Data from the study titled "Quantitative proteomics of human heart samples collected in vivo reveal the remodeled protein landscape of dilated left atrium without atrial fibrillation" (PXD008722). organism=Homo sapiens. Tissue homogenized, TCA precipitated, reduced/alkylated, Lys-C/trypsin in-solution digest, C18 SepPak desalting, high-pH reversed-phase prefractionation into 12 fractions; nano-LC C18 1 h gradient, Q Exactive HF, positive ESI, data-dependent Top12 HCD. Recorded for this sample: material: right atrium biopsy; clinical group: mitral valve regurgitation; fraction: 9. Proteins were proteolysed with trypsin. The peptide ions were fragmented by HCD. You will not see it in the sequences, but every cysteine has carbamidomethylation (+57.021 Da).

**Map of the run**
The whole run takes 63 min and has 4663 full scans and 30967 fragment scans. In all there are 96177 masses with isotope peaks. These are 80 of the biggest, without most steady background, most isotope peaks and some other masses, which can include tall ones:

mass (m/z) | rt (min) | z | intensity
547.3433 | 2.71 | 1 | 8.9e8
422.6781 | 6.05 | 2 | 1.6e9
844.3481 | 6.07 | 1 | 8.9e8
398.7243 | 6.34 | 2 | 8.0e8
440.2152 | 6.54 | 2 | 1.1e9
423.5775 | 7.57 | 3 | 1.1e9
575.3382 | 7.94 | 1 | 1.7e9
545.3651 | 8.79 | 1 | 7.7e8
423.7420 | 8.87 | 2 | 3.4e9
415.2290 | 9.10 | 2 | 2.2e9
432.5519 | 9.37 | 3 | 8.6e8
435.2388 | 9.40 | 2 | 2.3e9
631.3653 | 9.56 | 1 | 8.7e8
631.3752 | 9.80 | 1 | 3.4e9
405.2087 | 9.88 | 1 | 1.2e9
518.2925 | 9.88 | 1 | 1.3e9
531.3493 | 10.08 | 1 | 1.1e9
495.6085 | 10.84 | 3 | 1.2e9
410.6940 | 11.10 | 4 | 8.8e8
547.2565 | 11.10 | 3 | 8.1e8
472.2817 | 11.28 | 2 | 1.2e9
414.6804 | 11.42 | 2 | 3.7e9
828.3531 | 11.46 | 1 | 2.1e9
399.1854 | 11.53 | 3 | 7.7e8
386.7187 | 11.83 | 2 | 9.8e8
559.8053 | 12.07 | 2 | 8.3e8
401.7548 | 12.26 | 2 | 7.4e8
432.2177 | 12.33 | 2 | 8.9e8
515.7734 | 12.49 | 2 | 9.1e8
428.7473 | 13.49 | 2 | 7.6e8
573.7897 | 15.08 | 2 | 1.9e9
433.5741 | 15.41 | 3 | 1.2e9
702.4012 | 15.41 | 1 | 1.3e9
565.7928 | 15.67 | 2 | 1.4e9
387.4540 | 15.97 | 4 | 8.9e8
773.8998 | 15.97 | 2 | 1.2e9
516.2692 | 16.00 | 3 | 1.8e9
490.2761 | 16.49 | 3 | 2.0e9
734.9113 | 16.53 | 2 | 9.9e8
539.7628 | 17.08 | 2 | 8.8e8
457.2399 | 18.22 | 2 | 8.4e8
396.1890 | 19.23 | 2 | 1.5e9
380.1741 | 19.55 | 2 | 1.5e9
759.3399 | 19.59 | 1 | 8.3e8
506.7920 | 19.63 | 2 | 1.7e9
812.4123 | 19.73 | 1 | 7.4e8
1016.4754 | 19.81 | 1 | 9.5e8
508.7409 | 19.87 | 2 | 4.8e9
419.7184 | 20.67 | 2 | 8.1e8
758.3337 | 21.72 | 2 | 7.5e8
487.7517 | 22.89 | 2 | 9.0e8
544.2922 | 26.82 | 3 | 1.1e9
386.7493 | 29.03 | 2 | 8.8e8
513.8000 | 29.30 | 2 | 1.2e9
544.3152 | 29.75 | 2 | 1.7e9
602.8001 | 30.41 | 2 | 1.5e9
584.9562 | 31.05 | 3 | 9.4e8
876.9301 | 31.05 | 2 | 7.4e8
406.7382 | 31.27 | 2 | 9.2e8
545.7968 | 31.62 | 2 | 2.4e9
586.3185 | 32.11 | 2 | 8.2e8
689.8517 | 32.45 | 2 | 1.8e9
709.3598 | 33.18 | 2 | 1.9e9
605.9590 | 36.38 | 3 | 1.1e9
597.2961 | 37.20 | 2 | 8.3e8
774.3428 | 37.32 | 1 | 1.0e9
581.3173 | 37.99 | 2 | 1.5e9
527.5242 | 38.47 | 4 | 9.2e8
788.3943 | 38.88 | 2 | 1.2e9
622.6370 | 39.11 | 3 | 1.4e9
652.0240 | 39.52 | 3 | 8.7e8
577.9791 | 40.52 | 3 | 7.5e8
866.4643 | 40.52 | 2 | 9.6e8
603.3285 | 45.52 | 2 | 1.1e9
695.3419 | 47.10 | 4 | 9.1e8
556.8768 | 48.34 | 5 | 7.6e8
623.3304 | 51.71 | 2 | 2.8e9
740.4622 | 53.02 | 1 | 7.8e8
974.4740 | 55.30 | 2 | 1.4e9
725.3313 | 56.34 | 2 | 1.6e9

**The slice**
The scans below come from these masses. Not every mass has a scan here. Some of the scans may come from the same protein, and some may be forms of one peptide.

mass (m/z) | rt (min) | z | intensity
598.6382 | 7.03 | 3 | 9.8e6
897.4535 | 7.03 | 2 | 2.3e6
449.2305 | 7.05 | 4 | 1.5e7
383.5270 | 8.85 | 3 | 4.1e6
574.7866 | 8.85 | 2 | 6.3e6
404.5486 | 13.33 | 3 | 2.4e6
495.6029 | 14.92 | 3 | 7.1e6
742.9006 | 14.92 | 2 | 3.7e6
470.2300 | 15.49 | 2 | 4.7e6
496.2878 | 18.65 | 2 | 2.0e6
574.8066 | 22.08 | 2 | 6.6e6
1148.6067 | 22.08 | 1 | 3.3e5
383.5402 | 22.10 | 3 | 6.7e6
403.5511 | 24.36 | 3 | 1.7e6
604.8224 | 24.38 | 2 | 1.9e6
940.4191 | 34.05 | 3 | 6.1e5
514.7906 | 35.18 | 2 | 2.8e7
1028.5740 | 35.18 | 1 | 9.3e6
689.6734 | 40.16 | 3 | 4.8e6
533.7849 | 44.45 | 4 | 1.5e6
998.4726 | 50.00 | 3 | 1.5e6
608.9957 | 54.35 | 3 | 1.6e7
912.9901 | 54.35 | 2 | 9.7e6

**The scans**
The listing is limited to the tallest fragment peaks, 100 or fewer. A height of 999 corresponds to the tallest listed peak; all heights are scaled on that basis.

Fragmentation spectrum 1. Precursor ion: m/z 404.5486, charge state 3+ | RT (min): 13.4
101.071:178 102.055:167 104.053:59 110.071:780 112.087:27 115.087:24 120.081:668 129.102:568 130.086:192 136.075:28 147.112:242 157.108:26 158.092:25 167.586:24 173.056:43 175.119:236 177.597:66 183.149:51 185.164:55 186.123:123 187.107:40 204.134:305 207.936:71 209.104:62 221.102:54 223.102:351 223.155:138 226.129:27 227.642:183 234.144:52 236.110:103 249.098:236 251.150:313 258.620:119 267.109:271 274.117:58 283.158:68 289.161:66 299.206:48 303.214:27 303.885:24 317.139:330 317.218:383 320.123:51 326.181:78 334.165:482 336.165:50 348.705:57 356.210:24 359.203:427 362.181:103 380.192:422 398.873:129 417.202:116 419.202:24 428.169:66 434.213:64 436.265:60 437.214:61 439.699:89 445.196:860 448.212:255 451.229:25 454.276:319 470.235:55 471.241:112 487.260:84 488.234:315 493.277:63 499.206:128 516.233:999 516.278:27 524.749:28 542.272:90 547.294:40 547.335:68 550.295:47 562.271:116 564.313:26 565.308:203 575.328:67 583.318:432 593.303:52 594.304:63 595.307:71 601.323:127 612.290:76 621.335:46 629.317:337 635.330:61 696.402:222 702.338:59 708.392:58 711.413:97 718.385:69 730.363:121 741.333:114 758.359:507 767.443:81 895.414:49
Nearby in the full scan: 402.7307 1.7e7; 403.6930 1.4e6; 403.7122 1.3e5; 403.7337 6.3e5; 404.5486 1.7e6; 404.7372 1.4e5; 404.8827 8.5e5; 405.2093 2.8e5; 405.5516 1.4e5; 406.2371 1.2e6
Ranked matches:
- RCQALEHLGK (confidence 99%)
Peak labels: 516.233 -> b4+; 445.196 -> b3+; 110.071 -> H immonium; 129.102 -> y1-H2O+; 758.359 -> b6+; 583.318 -> y5+; 380.192 -> int(LEH); 317.218 -> y3+; 223.102 -> b3++; 629.317 -> b5+; 317.139 -> b2+; 454.276 -> y4+; 251.150 -> int(HL); 204.134 -> y2+; 267.109 -> int(EH); 448.212 -> b7++; 147.112 -> y1+; 249.098 -> int(EH-H2O); 696.402 -> y6+; 565.308 -> y5-H2O+; 130.086 -> y1-NH3+; 227.642 -> y4++; 101.071 -> Q immonium; 102.055 -> E immonium; 223.155 -> int(HL-CO); 398.873 -> p-NH3+++; 499.206 -> b4-NH3+; 601.323 -> a5+; 186.123 -> y2-H2O+; 730.363 -> a6+; 258.620 -> b4++; 417.202 -> a3+; 741.333 -> b6-NH3+; 362.181 -> int(LEH-H2O); 439.699 -> b7-NH3++; 767.443 -> y7+; 612.290 -> b5-NH3+; 283.158 -> y5-H2O++; 428.169 -> b3-NH3+; 493.277 -> int(LEHL); 437.214 -> int(EHLG); 436.265 -> y4-H2O+; 348.705 -> y6++; 895.414 -> b7+; 299.206 -> y3-H2O+; 187.107 -> y2-NH3+; 524.749 -> b9-NH3++; 112.087 -> R-NH3 immonium; 451.229 -> int(ALEH)

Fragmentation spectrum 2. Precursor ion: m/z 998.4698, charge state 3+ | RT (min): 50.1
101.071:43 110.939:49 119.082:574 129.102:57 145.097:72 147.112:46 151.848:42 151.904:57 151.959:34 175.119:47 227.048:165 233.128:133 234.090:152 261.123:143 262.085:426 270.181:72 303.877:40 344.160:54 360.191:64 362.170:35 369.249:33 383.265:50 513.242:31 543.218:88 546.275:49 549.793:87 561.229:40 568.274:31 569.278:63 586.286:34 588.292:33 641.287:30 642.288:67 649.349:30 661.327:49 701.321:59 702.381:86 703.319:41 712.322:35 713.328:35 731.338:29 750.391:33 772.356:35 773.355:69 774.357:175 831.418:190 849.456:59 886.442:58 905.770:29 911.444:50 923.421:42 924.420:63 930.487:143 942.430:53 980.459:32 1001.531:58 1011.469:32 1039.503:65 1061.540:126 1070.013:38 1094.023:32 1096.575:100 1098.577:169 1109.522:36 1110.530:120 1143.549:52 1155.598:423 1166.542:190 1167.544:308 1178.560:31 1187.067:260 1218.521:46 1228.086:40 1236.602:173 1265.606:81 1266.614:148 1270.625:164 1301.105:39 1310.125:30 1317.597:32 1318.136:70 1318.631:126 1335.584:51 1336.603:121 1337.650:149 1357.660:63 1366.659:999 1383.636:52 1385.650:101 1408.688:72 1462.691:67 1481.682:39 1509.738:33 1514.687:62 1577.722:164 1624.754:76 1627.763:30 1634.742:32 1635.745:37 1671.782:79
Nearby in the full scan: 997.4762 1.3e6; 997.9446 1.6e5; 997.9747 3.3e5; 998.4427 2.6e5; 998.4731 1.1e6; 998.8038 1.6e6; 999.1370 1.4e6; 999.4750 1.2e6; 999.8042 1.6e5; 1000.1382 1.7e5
Ranked matches:
- TCPYVSFRVPDASQDDGPAVERPSTEL (confidence 99%)
Peak labels: 1366.659 -> y25++; 262.085 -> b2+; 1155.598 -> y11+; 1187.067 -> y22++; 831.418 -> y7+; 1236.602 -> y23++; 1098.577 -> y10+; 1270.625 -> y12+; 234.090 -> a2+; 261.123 -> int(PY); 930.487 -> y8+; 233.128 -> int(PY-CO); 1318.631 -> y24++ M+1; 1110.530 -> b9+; 1385.650 -> y13+; 549.793 -> y10++; 702.381 -> y6+; 1671.782 -> y16+; 1318.136 -> y24++; 360.191 -> int(PYV); 1357.660 -> y25-H2O++; 1001.531 -> y9+; 942.430 -> y18++; 1143.549 -> y21++; 911.444 -> y25+++; 546.275 -> y5+; 101.071 -> Q immonium; 1228.086 -> y23-NH3++; 1070.013 -> y20++; 750.391 -> int(PYVSFR); 1011.469 -> b8+; 1178.560 -> y22-NH3++
Probably mixed in: GTGGVDTAAVGSVFDVSNADR/2 at m/z 997.97, with 175.119 -> y1+; 661.327 -> y6+; 923.421 -> y8+; 1109.522 -> y10+; 1166.542 -> y11+; 1265.606 -> y12+

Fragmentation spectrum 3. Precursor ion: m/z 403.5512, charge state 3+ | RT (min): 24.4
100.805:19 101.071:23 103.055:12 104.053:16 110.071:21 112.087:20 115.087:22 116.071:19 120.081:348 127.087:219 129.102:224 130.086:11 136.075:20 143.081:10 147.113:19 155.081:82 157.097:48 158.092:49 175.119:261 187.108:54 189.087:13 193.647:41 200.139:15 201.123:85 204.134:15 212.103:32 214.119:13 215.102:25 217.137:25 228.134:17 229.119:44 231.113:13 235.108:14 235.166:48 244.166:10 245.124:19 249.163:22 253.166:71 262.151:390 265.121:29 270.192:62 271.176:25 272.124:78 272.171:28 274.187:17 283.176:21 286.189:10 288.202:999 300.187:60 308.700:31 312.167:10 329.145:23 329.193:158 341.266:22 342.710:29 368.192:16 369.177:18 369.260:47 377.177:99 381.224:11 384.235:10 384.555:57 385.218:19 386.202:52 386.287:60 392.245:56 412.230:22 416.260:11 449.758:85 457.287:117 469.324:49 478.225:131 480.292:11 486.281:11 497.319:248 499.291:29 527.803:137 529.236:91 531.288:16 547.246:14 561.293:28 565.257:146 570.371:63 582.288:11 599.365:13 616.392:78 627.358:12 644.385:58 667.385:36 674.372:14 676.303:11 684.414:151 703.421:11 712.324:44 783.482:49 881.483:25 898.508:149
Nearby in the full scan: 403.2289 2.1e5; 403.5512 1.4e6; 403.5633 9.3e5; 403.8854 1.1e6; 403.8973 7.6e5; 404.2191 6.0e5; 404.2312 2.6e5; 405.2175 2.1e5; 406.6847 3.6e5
Ranked matches:
- LRVQFSTDSR (confidence 99%)
Peak labels: 262.151 -> y2+; 120.081 -> F immonium; 175.119 -> y1+; 497.319 -> b4+; 127.087 -> b2-NH3++; 565.257 -> y5+; 478.225 -> y4+; 377.177 -> y3+; 616.392 -> a5+; 253.166 -> b2-NH3+; 270.192 -> b2+; 644.385 -> b5+; 469.324 -> a4+; 158.092 -> y1-NH3+; 369.260 -> b3+; 712.324 -> y6+; 101.071 -> Q immonium; 249.163 -> b4++; 341.266 -> a3+; 112.087 -> R-NH3 immonium; 245.124 -> y2-NH3+; 547.246 -> y5-H2O+; 627.358 -> b5-NH3+; 480.292 -> b4-NH3+; 384.235 -> int(RVQ)

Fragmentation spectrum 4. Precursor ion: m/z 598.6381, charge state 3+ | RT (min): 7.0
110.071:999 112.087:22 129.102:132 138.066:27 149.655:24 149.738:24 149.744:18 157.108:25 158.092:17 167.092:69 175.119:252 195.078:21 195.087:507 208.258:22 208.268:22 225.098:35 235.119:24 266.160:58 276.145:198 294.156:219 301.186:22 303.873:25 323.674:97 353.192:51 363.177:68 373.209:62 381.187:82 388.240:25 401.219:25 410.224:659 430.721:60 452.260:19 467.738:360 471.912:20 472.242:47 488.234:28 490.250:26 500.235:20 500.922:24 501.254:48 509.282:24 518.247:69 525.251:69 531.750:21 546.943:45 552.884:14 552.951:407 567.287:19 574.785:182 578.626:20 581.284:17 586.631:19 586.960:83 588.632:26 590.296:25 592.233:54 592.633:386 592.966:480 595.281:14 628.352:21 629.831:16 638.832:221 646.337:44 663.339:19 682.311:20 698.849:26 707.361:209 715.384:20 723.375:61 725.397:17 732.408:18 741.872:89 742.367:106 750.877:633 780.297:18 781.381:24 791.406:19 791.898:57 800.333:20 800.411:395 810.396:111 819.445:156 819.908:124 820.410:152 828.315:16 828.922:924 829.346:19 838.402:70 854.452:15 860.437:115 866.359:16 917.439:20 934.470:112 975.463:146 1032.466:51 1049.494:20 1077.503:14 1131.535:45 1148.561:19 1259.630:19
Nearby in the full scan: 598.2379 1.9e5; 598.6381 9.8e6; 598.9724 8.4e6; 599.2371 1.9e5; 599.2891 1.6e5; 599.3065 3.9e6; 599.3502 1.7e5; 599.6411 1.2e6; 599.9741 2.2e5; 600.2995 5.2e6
Ranked matches:
- HGVSHKVDDSSGSIGRR (confidence 99%)
Peak labels: 110.071 -> H immonium; 828.922 -> y16++; 410.224 -> y8++; 750.877 -> y14++; 195.087 -> b2+; 592.966 -> p-NH3+++; 552.951 -> y16+++; 800.411 -> y15++; 592.633 -> p-H2O+++; 467.738 -> y9++; 175.119 -> y1+; 638.832 -> y12++; 294.156 -> b3+; 707.361 -> y13++; 276.145 -> b3-H2O+; 574.785 -> y11++; 819.445 -> y8+; 820.410 -> y16-NH3++; 975.463 -> b9+; 860.437 -> b8+; 934.470 -> y9+; 810.396 -> b16++; 742.367 -> y14-NH3++; 323.674 -> b6++; 741.872 -> y14-H2O++; 381.187 -> b4+; 518.247 -> b5+; 167.092 -> a2+; 525.251 -> y10++; 363.177 -> b4-H2O+; 373.209 -> b7++; 430.721 -> b8++; 266.160 -> a3+; 791.898 -> y15-NH3++; 353.192 -> a4+; 1032.466 -> y10-NH3+; 646.337 -> b6+; 225.098 -> int(SH); 488.234 -> b9++; 490.250 -> a5+; 698.849 -> y13-NH3++; 388.240 -> y3+; 401.219 -> y8-H2O++; 157.108 -> y1-H2O+; 500.922 -> y14+++; 112.087 -> R-NH3 immonium; 628.352 -> y6-NH3+; 531.750 -> b10++; 1049.494 -> y10+; 715.384 -> y7-NH3+; 917.439 -> y9-NH3+; 500.235 -> b5-H2O+; 452.260 -> int(VSHK); 791.406 -> y15-H2O++; 1259.630 -> y12-NH3+; 1148.561 -> y11+; 732.408 -> y7+; 158.092 -> y1-NH3+; 629.831 -> y12-H2O++

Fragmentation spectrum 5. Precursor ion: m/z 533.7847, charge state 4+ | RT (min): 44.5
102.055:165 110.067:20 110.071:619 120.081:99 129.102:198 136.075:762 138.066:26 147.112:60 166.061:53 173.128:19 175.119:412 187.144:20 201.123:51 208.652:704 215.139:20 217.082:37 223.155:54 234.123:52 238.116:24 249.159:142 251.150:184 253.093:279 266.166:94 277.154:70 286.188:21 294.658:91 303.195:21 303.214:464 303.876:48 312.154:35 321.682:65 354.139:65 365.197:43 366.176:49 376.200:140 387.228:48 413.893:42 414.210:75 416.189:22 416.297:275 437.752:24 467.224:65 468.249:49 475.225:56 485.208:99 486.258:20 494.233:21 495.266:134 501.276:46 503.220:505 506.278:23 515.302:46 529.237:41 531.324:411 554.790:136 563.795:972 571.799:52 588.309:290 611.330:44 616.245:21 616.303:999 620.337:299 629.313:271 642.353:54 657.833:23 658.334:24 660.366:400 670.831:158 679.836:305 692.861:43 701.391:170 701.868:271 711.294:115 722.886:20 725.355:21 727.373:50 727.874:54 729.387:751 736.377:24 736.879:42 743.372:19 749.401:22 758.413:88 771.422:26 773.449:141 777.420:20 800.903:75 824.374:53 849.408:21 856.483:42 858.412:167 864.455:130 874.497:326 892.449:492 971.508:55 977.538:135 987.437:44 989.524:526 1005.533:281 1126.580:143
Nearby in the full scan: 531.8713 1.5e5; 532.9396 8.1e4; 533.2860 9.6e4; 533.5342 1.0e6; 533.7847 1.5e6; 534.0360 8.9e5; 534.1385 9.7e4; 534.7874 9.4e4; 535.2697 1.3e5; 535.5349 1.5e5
Ranked matches:
- DRSGSLLYLHDTLEDIKR selected as M+1 (confidence 99%)
Peak labels: 616.303 -> b6+; 563.795 -> y9++; 136.075 -> Y immonium; 729.387 -> b7+; 208.652 -> y3++; 110.071 -> H immonium; 989.524 -> y8+; 503.220 -> b5+; 892.449 -> b8+; 303.214 -> y2+; 175.119 -> y1+; 531.324 -> y4+; 660.366 -> y5+; 874.497 -> y7+; 679.836 -> b12++; 620.337 -> y10++; 588.309 -> a6+; 1005.533 -> b9+; 253.093 -> int(HD); 416.297 -> y3+; 629.313 -> b11++; 701.868 -> y11++; 251.150 -> int(LH); 701.391 -> a7+; 858.412 -> b15++; 102.055 -> E immonium; 670.831 -> b12-H2O++; 1126.580 -> y9+; 249.159 -> int(LY-CO); 773.449 -> y6+; 376.200 -> y9+++; 554.790 -> y9-H2O++; 977.538 -> a9+; 495.266 -> y8++; 864.455 -> a8+; 485.208 -> b5-H2O+; 266.166 -> y4++; 758.413 -> y12++; 414.210 -> int(YLH); 800.903 -> b14++; 277.154 -> int(LY); 354.139 -> int(HDT); 467.224 -> int(LHDT); 321.682 -> y5-H2O++; 475.225 -> a5+; 971.508 -> y8-H2O+; 727.874 -> b13-H2O++ M+1; 642.353 -> y5-H2O+; 223.155 -> int(LH-CO); 571.799 -> b10++; 201.123 -> int(SL); 727.373 -> b13-H2O++; 468.249 -> y11+++; 366.176 -> int(LHD); 387.228 -> y6++; 611.330 -> y10-H2O++; 692.861 -> y11-H2O++; 365.197 -> b7++; 856.483 -> y7-H2O+; 413.893 -> y10+++; 736.879 -> b13++ M+1; 529.237 -> int(YLHD); 217.082 -> int(DT); 736.377 -> b13++; 437.752 -> y7++; 416.189 -> b4+; 749.401 -> y12-H2O++; 849.408 -> b15-H2O++; 286.188 -> y2-NH3+; 215.139 -> int(TL); 187.144 -> int(TL-CO); 486.258 -> y8-H2O++; 173.128 -> int(SL-CO)

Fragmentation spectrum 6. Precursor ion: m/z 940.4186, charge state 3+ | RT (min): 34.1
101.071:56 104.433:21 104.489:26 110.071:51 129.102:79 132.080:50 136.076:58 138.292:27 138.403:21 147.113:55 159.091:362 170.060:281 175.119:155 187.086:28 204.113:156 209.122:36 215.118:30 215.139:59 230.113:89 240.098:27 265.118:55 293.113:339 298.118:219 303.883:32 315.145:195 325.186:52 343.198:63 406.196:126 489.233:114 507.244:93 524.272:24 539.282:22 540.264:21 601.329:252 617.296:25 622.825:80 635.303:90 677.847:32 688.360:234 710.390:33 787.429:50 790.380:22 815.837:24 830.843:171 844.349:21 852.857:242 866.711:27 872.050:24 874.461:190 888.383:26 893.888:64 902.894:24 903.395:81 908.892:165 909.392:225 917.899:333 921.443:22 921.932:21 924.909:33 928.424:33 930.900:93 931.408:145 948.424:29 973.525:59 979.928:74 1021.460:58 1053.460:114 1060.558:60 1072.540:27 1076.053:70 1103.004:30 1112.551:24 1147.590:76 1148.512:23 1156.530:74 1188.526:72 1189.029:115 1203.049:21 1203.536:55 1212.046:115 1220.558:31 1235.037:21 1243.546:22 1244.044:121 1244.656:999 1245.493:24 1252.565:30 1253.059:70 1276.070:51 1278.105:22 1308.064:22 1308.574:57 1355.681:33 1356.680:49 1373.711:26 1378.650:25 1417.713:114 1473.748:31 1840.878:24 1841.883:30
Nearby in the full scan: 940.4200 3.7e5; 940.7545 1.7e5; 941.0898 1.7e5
Ranked matches:
- WQEGNVFSCSVM[Oxidation]HEALHN[Deamidated]HYTQK (confidence 55%)
- WQEGNVFSCSVM[Oxidation]HEALHNHYTQ[Deamidated]K (confidence 35%)
The site of the modification is ambiguous.
Peak labels for the leading candidate: 159.091 -> W immonium; 298.118 -> b2-NH3+; 315.145 -> b2+; 1244.044 -> y21-H2O++; 1189.029 -> y20++ M+1; 1053.460 -> y17++; 129.102 -> y1-H2O+; 1156.530 -> y20-CH4SO++; 979.928 -> y16++; 1188.526 -> y20++; 1253.059 -> y21++; 1021.460 -> y17-CH4SO++; 136.076 -> Y immonium; 1308.574 -> y22-NH3++; 101.071 -> Q immonium; 147.113 -> y1+; 110.071 -> H immonium; 928.424 -> y7+; 1103.004 -> y18++; 948.424 -> b8+; 1378.650 -> y11+; 1112.551 -> y9+; 1308.064 -> y22-H2O++; 539.282 -> y4+

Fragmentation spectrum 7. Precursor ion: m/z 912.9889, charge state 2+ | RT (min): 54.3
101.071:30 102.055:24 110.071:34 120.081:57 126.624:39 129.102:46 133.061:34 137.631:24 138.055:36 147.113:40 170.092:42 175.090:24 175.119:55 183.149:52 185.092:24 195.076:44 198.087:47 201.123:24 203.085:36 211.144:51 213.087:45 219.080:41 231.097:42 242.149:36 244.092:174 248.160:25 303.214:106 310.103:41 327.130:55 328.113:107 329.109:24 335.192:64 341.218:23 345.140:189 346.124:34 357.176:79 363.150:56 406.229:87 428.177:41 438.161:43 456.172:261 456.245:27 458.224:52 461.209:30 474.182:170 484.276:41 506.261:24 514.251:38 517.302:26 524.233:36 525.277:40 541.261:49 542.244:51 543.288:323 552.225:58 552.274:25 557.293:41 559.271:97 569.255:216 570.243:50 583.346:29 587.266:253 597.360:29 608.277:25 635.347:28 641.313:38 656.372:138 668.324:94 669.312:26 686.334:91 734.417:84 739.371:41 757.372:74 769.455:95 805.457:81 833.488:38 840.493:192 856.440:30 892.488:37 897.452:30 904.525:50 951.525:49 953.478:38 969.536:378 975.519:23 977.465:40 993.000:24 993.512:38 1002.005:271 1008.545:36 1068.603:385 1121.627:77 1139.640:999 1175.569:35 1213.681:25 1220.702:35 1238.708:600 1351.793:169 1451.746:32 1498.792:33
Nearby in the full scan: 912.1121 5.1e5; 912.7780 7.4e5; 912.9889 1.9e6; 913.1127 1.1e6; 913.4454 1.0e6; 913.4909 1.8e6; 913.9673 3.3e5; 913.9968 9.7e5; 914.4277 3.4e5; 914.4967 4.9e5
Ranked matches:
- ETDQLVAVEALIHASTK (confidence 99%)
Peak labels: 1139.640 -> y11+; 1238.708 -> y12+; 1068.603 -> y10+; 969.536 -> y9+; 543.288 -> y5+; 456.172 -> b4-H2O+; 587.266 -> b5+; 569.255 -> b5-H2O+; 840.493 -> y8+; 345.140 -> int(TDQ); 244.092 -> int(DQ); 474.182 -> b4+; 1351.793 -> y13+; 656.372 -> y6+; 328.113 -> b3-H2O+; 559.271 -> a5+; 769.455 -> y7+; 668.324 -> b6-H2O+; 686.334 -> b6+; 406.229 -> y4+; 357.176 -> int(DQL); 1121.627 -> y11-H2O+; 757.372 -> b7+; 335.192 -> y3+; 327.130 -> int(TDQ-H2O); 458.224 -> int(TDQL); 570.243 -> b5-NH3+; 951.525 -> y9-H2O+; 129.102 -> y1-H2O+; 213.087 -> b2-H2O+; 231.097 -> b2+; 525.277 -> y5-H2O+; 147.113 -> y1+; 242.149 -> int(QL); 1220.702 -> y12-H2O+; 346.124 -> b3+; 110.071 -> H immonium; 101.071 -> Q immonium; 856.440 -> b8+; 456.245 -> int(DQLV); 669.312 -> b6-NH3+; 248.160 -> y2+; 102.055 -> a1+; 341.218 -> int(QLV)

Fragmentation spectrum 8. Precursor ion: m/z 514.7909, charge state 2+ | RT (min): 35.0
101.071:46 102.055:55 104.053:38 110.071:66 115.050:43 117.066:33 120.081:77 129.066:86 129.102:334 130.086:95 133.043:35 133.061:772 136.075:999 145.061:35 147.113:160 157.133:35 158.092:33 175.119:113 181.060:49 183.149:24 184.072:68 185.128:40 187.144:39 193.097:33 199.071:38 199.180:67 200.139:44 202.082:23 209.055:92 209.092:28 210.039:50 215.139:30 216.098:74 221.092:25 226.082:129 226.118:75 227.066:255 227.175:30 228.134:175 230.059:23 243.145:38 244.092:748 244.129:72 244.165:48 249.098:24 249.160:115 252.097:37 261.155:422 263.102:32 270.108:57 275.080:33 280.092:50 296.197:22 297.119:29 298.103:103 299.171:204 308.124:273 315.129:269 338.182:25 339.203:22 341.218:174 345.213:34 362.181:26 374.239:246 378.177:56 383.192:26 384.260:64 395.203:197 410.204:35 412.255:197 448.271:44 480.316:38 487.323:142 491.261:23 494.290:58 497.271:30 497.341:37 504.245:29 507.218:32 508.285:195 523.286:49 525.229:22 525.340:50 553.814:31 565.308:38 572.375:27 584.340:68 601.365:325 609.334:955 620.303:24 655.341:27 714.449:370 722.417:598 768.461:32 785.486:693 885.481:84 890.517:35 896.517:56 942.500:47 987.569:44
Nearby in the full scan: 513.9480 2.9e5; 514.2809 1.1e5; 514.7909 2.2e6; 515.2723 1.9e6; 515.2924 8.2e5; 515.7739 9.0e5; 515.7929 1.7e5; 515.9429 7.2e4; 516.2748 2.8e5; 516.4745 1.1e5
Ranked matches:
- DQALNLLNK (confidence 99%)
Peak labels: 244.092 -> b2+; 785.486 -> y7+; 261.155 -> y2+; 714.449 -> y6+; 129.102 -> y1-H2O+; 601.365 -> y5+; 315.129 -> b3+; 227.066 -> b2-NH3+; 374.239 -> y3+; 299.171 -> int(ALN); 412.255 -> int(ALNL); 341.218 -> int(LNL); 147.113 -> y1+; 487.323 -> y4+; 226.082 -> b2-H2O+; 298.103 -> b3-NH3+; 130.086 -> y1-NH3+; 216.098 -> a2+; 244.129 -> y2-NH3+; 584.340 -> y5-NH3+; 896.517 -> y8-NH3+; 244.165 -> y4++; 101.071 -> Q immonium; 243.145 -> y2-H2O+; 410.204 -> b4-H2O+; 768.461 -> y7-NH3+; 297.119 -> b3-H2O+; 655.341 -> b6+; 525.229 -> b5-NH3+
Probably mixed in: SGYITIGYR/2 at m/z 515.27, with 145.061 -> b2+; 175.119 -> y1+; 308.124 -> b3+; 338.182 -> y2+; 395.203 -> y3+; 508.285 -> y4+; 609.334 -> y5+; 722.417 -> y6+; 885.481 -> y7+; 942.500 -> y8+

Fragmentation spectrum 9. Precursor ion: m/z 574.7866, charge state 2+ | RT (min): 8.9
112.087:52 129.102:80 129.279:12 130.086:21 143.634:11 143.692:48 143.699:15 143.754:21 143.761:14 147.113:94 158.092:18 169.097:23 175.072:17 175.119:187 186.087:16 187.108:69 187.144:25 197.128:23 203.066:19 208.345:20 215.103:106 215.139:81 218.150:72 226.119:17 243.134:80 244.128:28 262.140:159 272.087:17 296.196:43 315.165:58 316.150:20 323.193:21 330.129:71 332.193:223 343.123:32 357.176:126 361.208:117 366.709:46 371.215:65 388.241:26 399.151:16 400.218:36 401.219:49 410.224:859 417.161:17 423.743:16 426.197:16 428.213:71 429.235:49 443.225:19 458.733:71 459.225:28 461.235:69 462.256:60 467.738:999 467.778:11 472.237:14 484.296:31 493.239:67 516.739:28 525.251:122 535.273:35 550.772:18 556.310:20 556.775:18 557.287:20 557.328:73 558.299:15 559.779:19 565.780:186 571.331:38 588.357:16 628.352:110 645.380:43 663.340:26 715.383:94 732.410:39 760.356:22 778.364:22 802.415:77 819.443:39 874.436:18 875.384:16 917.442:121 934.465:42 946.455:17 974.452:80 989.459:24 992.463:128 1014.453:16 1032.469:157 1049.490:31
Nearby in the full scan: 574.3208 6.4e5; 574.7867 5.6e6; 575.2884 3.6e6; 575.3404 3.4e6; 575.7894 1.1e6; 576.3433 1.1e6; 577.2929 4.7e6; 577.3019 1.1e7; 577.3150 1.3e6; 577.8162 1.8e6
Against scan 4, the neutral mass is about 645.33 Da lighter. The peaks in common include that scan's y3+, y7+, y8+, y8++, y9+, y9++, y10+ and y10++. Shifted by that mass: scan 4's b8+ to 215.103 (b2+ here), b9+ to 330.129 (b3+ here).
Ranked matches:
- VDDSSGSIGRR (confidence 99%)
Peak labels: 467.738 -> y9++; 410.224 -> y8++; 175.119 -> y1+; 565.780 -> p-H2O++; 1032.469 -> y10-NH3+; 525.251 -> y10++; 917.442 -> y9-NH3+; 628.352 -> y6-NH3+; 215.103 -> b2+; 715.383 -> y7-NH3+; 974.452 -> b10+; 802.415 -> y8-NH3+; 330.129 -> b3+; 458.733 -> y9-H2O++; 187.108 -> a2+; 371.215 -> y3-NH3+; 315.165 -> int(GSIG); 112.087 -> R-NH3 immonium; 401.219 -> y8-H2O++; 366.709 -> y7++; 645.380 -> y6+; 934.465 -> y9+; 819.443 -> y8+; 732.410 -> y7+; 571.331 -> y5-NH3+; 484.296 -> y4-NH3+; 1049.490 -> y10+; 459.225 -> y9-NH3++; 516.739 -> y10-NH3++; 388.241 -> y3+; 323.193 -> y6++; 203.066 -> int(DS); 158.092 -> y1-NH3+; 417.161 -> b4+; 175.072 -> int(SS); 946.455 -> a10+; 588.357 -> y5+; 399.151 -> b4-H2O+

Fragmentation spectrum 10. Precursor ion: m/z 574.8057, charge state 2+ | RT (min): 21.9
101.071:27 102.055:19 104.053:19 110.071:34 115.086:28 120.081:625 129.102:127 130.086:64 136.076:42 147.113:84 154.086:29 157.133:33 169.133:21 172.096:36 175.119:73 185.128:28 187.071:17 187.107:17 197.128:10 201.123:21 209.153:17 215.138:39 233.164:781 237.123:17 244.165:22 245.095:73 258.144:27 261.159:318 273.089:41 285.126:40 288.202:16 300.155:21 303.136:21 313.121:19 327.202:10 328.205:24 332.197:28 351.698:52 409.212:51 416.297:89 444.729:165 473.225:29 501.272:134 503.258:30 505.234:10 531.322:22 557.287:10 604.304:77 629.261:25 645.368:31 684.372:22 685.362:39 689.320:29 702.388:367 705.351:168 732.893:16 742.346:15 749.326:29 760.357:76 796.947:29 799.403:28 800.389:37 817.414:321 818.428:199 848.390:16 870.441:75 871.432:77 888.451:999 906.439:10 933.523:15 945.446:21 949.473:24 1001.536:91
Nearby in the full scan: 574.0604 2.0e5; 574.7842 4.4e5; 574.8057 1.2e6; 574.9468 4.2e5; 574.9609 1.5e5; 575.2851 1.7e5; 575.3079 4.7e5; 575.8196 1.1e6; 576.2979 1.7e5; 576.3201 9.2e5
Ranked matches:
- FLADGNDRLK (confidence 99%)
Peak labels: 888.451 -> y8+; 233.164 -> a2+; 120.081 -> F immonium; 702.388 -> y6+; 817.414 -> y7+; 261.159 -> b2+; 444.729 -> y8++; 501.272 -> y9++; 129.102 -> y1-H2O+; 1001.536 -> y9+; 416.297 -> y3+; 147.113 -> y1+; 871.432 -> y8-NH3+; 870.441 -> y8-H2O+; 130.086 -> y1-NH3+; 351.698 -> y6++; 409.212 -> y7++; 685.362 -> y6-NH3+; 800.389 -> y7-NH3+; 157.133 -> int(LA-CO); 645.368 -> y5+; 799.403 -> y7-H2O+; 332.197 -> b3+; 185.128 -> int(LA); 531.322 -> y4+; 684.372 -> y6-H2O+; 300.155 -> int(LAD); 187.071 -> int(AD)

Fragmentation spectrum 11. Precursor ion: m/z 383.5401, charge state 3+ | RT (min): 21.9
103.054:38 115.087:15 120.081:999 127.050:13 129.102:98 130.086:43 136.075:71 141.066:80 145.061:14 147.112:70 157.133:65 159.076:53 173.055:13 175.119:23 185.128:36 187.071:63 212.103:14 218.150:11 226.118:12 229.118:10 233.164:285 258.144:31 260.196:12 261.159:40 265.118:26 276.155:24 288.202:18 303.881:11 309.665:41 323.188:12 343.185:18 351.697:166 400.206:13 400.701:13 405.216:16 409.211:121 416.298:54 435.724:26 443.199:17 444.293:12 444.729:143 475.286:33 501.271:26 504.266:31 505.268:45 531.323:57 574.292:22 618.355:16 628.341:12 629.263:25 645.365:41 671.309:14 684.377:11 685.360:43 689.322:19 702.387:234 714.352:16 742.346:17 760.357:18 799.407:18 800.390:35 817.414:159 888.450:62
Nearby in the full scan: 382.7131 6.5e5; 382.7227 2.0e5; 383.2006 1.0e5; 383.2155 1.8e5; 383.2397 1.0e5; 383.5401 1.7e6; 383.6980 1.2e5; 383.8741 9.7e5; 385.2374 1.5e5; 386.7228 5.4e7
The same neutral mass as scan 10, in a different charge state and at about the same time. The peaks in common include scan 10's y5+, y6+, y6++, y7+, y7++, y8+, y8++ and y9++.
Ranked matches:
- FLADGNDRLK (confidence 99%)
Peak labels: 120.081 -> F immonium; 233.164 -> a2+; 702.387 -> y6+; 351.697 -> y6++; 817.414 -> y7+; 444.729 -> y8++; 409.211 -> y7++; 129.102 -> y1-H2O+; 147.112 -> y1+; 157.133 -> int(LA-CO); 187.071 -> int(AD); 888.450 -> y8+; 531.323 -> y4+; 416.298 -> y3+; 159.076 -> int(AD-CO); 685.360 -> y6-NH3+; 130.086 -> y1-NH3+; 645.365 -> y5+; 261.159 -> b2+; 185.128 -> int(LA); 800.390 -> y7-NH3+; 435.724 -> y8-H2O++; 501.271 -> y9++; 343.185 -> y6-NH3++; 799.407 -> y7-H2O+; 443.199 -> int(GNDR); 145.061 -> int(DG-CO); 400.206 -> y7-H2O++; 400.701 -> y7-NH3++; 173.055 -> int(DG); 628.341 -> y5-NH3+; 323.188 -> y5++; 260.196 -> y2+; 684.377 -> y6-H2O+

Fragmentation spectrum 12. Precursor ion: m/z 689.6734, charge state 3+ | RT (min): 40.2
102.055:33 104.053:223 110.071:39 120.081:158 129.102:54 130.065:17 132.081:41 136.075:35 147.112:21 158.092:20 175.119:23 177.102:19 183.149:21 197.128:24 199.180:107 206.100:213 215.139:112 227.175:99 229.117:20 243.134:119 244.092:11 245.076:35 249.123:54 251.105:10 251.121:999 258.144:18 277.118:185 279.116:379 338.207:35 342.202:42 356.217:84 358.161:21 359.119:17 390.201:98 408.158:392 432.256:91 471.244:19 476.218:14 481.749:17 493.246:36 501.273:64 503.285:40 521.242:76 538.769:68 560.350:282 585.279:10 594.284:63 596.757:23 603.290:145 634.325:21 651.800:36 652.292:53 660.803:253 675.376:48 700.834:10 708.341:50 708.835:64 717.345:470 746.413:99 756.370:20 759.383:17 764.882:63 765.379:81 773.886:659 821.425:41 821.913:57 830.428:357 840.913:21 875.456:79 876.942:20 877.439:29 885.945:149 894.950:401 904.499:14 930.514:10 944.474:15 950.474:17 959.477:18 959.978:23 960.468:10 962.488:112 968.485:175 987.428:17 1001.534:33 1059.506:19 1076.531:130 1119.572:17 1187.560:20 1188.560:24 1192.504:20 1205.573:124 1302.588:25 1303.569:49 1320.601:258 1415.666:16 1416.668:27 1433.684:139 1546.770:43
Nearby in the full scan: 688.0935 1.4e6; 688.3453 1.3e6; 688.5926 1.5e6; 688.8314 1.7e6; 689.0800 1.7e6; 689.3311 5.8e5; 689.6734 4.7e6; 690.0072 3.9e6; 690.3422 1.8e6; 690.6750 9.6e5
Ranked matches:
- MFEILLDENSEADKREK (confidence 99%)
Peak labels: 251.121 -> a2+; 773.886 -> y13++; 717.345 -> y12++; 894.950 -> y15++; 408.158 -> b3+; 279.116 -> b2+; 830.428 -> y14++; 560.350 -> y4+; 1320.601 -> y11+; 660.803 -> y11++; 104.053 -> M immonium; 277.118 -> int(FE); 968.485 -> y16++; 120.081 -> F immonium; 885.945 -> y15-H2O++; 603.290 -> y10++; 1433.684 -> y12+; 1076.531 -> y9+; 1205.573 -> y10+; 243.134 -> int(EI); 215.139 -> int(EI-CO); 962.488 -> y8+; 199.180 -> int(IL-CO); 227.175 -> int(IL); 746.413 -> y6+; 390.201 -> int(FEI); 432.256 -> y3+; 356.217 -> int(EIL); 765.379 -> y13-NH3++; 875.456 -> y7+; 521.242 -> b4+; 538.769 -> y9++; 708.835 -> y12-NH3++; 594.284 -> y10-H2O++; 764.882 -> y13-H2O++; 821.913 -> y14-NH3++; 129.102 -> y1-H2O+; 249.123 -> int(FE-CO); 652.292 -> y11-NH3++; 708.341 -> y12-H2O++; 675.376 -> y5+; 1546.770 -> y13+; 342.202 -> int(LLD); 821.425 -> y14-H2O++; 503.285 -> int(FEIL); 651.800 -> y11-H2O++; 493.246 -> a4+; 338.207 -> int(EIL-H2O); 245.076 -> int(DE); 102.055 -> E immonium; 1416.668 -> y12-NH3+; 1302.588 -> y11-H2O+; 1188.560 -> y10-H2O+ M+1; 959.978 -> y16-NH3++; 358.161 -> int(LDE); 634.325 -> b5+; 147.112 -> y1+; 1187.560 -> y10-H2O+; 229.117 -> int(LD); 471.244 -> int(LLDE); 1059.506 -> y9-NH3+; 258.144 -> y2-H2O+; 959.477 -> y16-H2O++; 359.119 -> int(DEN); 481.749 -> y8++; 1415.666 -> y12-H2O+; 944.474 -> y8-H2O+; 244.092 -> int(EN)

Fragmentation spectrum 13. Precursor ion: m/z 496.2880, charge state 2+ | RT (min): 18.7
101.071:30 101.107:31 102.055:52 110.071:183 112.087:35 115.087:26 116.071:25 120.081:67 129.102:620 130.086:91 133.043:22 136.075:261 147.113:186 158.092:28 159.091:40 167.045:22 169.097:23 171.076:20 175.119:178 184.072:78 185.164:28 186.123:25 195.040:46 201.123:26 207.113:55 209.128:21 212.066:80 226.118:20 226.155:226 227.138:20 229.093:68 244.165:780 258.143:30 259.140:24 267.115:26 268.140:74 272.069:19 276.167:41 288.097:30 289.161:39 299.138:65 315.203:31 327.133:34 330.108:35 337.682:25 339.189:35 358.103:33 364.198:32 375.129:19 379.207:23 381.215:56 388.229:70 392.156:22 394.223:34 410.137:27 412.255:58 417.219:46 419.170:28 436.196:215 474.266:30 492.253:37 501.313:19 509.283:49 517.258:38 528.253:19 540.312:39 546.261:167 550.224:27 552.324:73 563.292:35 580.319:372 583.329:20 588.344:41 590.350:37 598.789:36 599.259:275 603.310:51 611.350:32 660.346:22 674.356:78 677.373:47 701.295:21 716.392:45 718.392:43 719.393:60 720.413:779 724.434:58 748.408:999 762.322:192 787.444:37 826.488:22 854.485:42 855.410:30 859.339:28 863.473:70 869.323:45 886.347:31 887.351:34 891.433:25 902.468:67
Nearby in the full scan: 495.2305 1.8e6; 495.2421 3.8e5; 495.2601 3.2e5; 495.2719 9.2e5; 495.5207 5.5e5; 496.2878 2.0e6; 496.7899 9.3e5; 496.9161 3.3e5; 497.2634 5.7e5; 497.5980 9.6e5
Ranked matches:
- [Gln->pyro-Glu]-QRLAGAPAPK (confidence 99%)
Peak labels: 748.408 -> b8+; 244.165 -> y2+; 720.413 -> a8+; 129.102 -> y1-H2O+; 580.319 -> b6+; 226.155 -> y2-H2O+; 147.113 -> y1+; 130.086 -> y1-NH3+; 268.140 -> b2+; 552.324 -> a6+; 412.255 -> y4+; 724.434 -> y8+; 509.283 -> b5+; 677.373 -> b7+; 540.312 -> y6+; 492.253 -> b5-NH3+; 112.087 -> R-NH3 immonium; 339.189 -> b7++; 563.292 -> b6-NH3+; 611.350 -> y7+; 364.198 -> b3-NH3+; 101.107 -> K immonium; 315.203 -> y3+; 101.071 -> Q immonium; 660.346 -> b7-NH3+; 227.138 -> y2-NH3+; 226.118 -> int(GAP)

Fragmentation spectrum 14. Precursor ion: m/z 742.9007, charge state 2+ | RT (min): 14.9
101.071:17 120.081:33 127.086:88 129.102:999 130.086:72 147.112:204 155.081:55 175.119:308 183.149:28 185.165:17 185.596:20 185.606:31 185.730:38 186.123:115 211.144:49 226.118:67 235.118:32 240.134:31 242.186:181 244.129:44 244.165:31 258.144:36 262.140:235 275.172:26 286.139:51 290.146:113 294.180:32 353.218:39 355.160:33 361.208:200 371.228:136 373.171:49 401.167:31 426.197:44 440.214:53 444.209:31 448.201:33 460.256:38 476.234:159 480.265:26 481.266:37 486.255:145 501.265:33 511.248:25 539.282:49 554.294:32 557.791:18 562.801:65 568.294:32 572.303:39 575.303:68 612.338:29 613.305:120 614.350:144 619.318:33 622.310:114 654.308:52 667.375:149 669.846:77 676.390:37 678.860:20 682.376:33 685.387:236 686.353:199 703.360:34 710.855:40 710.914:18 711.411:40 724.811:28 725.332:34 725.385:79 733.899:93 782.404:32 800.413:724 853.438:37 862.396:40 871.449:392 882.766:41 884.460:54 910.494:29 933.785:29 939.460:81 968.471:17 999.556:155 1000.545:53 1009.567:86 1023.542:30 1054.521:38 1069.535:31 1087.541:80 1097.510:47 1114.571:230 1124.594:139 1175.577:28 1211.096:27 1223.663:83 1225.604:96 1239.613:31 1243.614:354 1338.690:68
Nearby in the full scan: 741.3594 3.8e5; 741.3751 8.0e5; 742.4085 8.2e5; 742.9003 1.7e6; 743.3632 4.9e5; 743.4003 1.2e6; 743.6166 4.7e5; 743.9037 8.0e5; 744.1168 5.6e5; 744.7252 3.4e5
Ranked matches:
- LKEDKAPQVDVDK (confidence 99%)
Peak labels: 129.102 -> y1-H2O+; 800.413 -> y7+; 871.449 -> y8+; 1243.614 -> y11+; 685.387 -> b6+; 262.140 -> y2+; 1114.571 -> y10+; 147.112 -> y1+; 361.208 -> y3+; 686.353 -> y12++; 242.186 -> b2+; 476.234 -> y4+; 667.375 -> b6-H2O+; 486.255 -> b4+; 614.350 -> b5+; 1124.594 -> b10+; 371.228 -> b3+; 613.305 -> y11-H2O++; 622.310 -> y11++; 1225.604 -> y11-H2O+; 733.899 -> p-H2O++; 1009.567 -> b9+; 1223.663 -> b11+; 669.846 -> b12++; 130.086 -> y1-NH3+; 1338.690 -> b12+; 575.303 -> y5+; 226.118 -> int(PQ); 562.801 -> b10++; 440.214 -> int(PQVD); 654.308 -> int(PQVDVD); 373.171 -> int(KED); 539.282 -> int(PQVDV); 244.129 -> y2-H2O+; 353.218 -> b3-H2O+; 853.438 -> y8-H2O+; 258.144 -> int(KE); 703.360 -> y6+; 355.160 -> int(KED-H2O); 501.265 -> int(KEDK); 782.404 -> y7-H2O+; 240.134 -> int(KE-H2O); 444.209 -> int(EDKA); 612.338 -> b11++; 910.494 -> b8+; 557.791 -> y10++; 101.071 -> Q immonium

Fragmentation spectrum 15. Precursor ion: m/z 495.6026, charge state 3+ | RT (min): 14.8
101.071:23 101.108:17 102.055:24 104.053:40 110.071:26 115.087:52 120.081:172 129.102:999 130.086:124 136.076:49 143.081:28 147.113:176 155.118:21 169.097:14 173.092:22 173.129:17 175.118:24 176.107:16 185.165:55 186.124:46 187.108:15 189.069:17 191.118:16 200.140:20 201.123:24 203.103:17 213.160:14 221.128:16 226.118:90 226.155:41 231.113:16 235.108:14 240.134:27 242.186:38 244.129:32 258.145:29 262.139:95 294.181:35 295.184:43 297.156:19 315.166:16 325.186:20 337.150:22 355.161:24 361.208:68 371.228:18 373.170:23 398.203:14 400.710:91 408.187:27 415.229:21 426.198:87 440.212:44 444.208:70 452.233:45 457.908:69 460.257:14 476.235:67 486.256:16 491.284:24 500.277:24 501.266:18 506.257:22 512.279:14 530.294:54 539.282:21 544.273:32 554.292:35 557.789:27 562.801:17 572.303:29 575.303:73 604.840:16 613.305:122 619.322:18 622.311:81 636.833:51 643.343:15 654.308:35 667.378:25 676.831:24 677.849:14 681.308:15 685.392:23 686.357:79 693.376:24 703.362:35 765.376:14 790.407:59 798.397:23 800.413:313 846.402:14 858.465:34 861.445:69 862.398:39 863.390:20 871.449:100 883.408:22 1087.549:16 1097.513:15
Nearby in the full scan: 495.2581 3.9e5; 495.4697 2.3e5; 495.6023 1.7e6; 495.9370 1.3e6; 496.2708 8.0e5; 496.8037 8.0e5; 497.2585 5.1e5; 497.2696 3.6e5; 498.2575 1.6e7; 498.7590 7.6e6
The same neutral mass as scan 14, at another charge and at about the same time. Shared peaks include that scan's y4+, y5+, y6+, y7+, y8+, y10++, y11++ and y12++.
Ranked matches:
- LKEDKAPQVDVDK (confidence 99%)
Peak labels: 129.102 -> y1-H2O+; 800.413 -> y7+; 147.113 -> y1+; 130.086 -> y1-NH3+; 613.305 -> y11-H2O++; 871.449 -> y8+; 262.139 -> y2+; 400.710 -> y7++; 622.311 -> y11++; 686.357 -> y12++; 575.303 -> y5+; 444.208 -> int(EDKA); 457.908 -> y12+++; 361.208 -> y3+; 476.235 -> y4+; 440.212 -> int(PQVD); 242.186 -> b2+; 703.362 -> y6+; 654.308 -> int(PQVDVD); 554.292 -> b10-NH3++; 244.129 -> y2-H2O+; 557.789 -> y10++; 667.378 -> b6-H2O+; 102.055 -> E immonium; 355.161 -> int(KED-H2O); 500.277 -> y9++; 101.071 -> Q immonium; 373.170 -> int(KED); 685.392 -> b6+; 539.282 -> int(PQVDV); 325.186 -> int(PQV); 297.156 -> int(APQ); 371.228 -> b3+; 501.266 -> int(KEDK); 562.801 -> b10++; 101.108 -> K immonium; 315.166 -> int(DKA); 486.256 -> b4+; 677.849 -> y12-NH3++

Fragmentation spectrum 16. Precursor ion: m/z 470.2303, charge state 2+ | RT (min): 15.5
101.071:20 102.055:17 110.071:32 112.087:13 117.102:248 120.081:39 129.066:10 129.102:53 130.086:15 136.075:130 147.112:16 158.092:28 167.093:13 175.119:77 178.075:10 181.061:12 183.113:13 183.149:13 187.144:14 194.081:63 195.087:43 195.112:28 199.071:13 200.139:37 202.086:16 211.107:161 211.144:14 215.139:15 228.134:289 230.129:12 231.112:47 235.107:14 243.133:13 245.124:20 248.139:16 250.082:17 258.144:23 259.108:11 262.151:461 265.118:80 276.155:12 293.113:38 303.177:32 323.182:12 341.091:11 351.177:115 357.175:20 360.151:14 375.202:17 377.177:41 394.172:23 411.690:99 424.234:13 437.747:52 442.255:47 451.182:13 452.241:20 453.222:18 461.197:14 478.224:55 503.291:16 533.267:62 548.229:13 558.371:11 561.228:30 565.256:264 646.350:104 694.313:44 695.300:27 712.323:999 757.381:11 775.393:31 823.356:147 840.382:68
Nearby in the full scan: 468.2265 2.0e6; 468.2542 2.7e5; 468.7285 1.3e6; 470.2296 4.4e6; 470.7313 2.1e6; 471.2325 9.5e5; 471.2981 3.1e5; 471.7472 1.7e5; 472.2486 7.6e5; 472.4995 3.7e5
Relative to scan 3, this peptide measures about 269.19 Da lighter. Shared peaks include that scan's y1+, y2+, y3+, y4+, y5+ and y6+. Moved by the same mass: that scan's b4+ to 228.134 (b2+ here), b5+ to 375.202 (b3+ here).
Ranked matches:
- VQFSTDSR (confidence 99%)
Peak labels: 712.323 -> y6+; 262.151 -> y2+; 228.134 -> b2+; 565.256 -> y5+; 211.107 -> b2-NH3+; 823.356 -> y7-NH3+; 411.690 -> y7-H2O++; 175.119 -> y1+; 840.382 -> y7+; 478.224 -> y4+; 694.313 -> y6-H2O+; 377.177 -> y3+; 120.081 -> F immonium; 200.139 -> a2+; 158.092 -> y1-NH3+; 695.300 -> y6-NH3+; 245.124 -> y2-NH3+; 101.071 -> Q immonium; 375.202 -> b3+; 235.107 -> int(FS); 461.197 -> y4-NH3+; 360.151 -> y3-NH3+; 112.087 -> R-NH3 immonium; 451.182 -> int(FSTD); 548.229 -> y5-NH3+

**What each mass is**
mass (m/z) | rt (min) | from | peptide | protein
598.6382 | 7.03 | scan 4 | HGVSHKVDDSSGSIGRR | GARS1
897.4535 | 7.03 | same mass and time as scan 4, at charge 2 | HGVSHKVDDSSGSIGRR | GARS1
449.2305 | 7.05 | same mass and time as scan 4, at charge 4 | HGVSHKVDDSSGSIGRR | GARS1
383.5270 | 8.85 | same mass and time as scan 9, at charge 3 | VDDSSGSIGRR | GARS1
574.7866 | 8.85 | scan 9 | VDDSSGSIGRR | GARS1
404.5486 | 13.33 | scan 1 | RCQALEHLGK | UNC45B
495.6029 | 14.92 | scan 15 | LKEDKAPQVDVDK | GARS1
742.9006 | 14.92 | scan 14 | LKEDKAPQVDVDK | GARS1
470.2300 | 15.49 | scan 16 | VQFSTDSR | UNC45B
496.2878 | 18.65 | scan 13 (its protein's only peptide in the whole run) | [Gln->pyro-Glu]-QRLAGAPAPK | PGP (rests on one peptide)
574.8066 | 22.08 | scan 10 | FLADGNDRLK | UNC45B
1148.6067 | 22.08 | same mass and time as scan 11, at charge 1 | FLADGNDRLK | UNC45B
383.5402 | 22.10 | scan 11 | FLADGNDRLK | UNC45B
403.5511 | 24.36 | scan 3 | LRVQFSTDSR | UNC45B
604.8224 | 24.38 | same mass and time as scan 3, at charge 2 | LRVQFSTDSR | UNC45B
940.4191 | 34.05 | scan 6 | WQEGNVFSCSVM[Oxidation]HEALHN[Deamidated]HYTQK (site uncertain) | IGHG4
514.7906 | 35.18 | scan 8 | DQALNLLNK | UNC45B
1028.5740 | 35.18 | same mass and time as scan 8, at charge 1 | DQALNLLNK | UNC45B
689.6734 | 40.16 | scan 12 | MFEILLDENSEADKREK | UNC45B
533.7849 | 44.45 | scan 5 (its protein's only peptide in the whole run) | DRSGSLLYLHDTLEDIKR selected as M+1 | VCPIP1 (rests on one peptide)
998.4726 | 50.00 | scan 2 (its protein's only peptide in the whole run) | TCPYVSFRVPDASQDDGPAVERPSTEL | PTGS1 (rests on one peptide)
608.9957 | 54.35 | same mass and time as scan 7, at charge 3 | ETDQLVAVEALIHASTK | UNC45B
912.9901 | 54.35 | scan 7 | ETDQLVAVEALIHASTK | UNC45B

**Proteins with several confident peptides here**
- Scans 1, 3, 7, 8, 10, 11, 12 and 16: 7 peptides of Protein unc-45 homolog B (UNC45B, Q8IWX7). These scans cover residues 83-92, 128-137, 141-157, 297-305, 435-451 and 798-807 of its 931 residues.
- Scans 4, 9, 14 and 15: 3 peptides of Glycine--tRNA ligase (GARS1, P41250). These scans cover residues 81-93 and 641-657 of its 739 residues.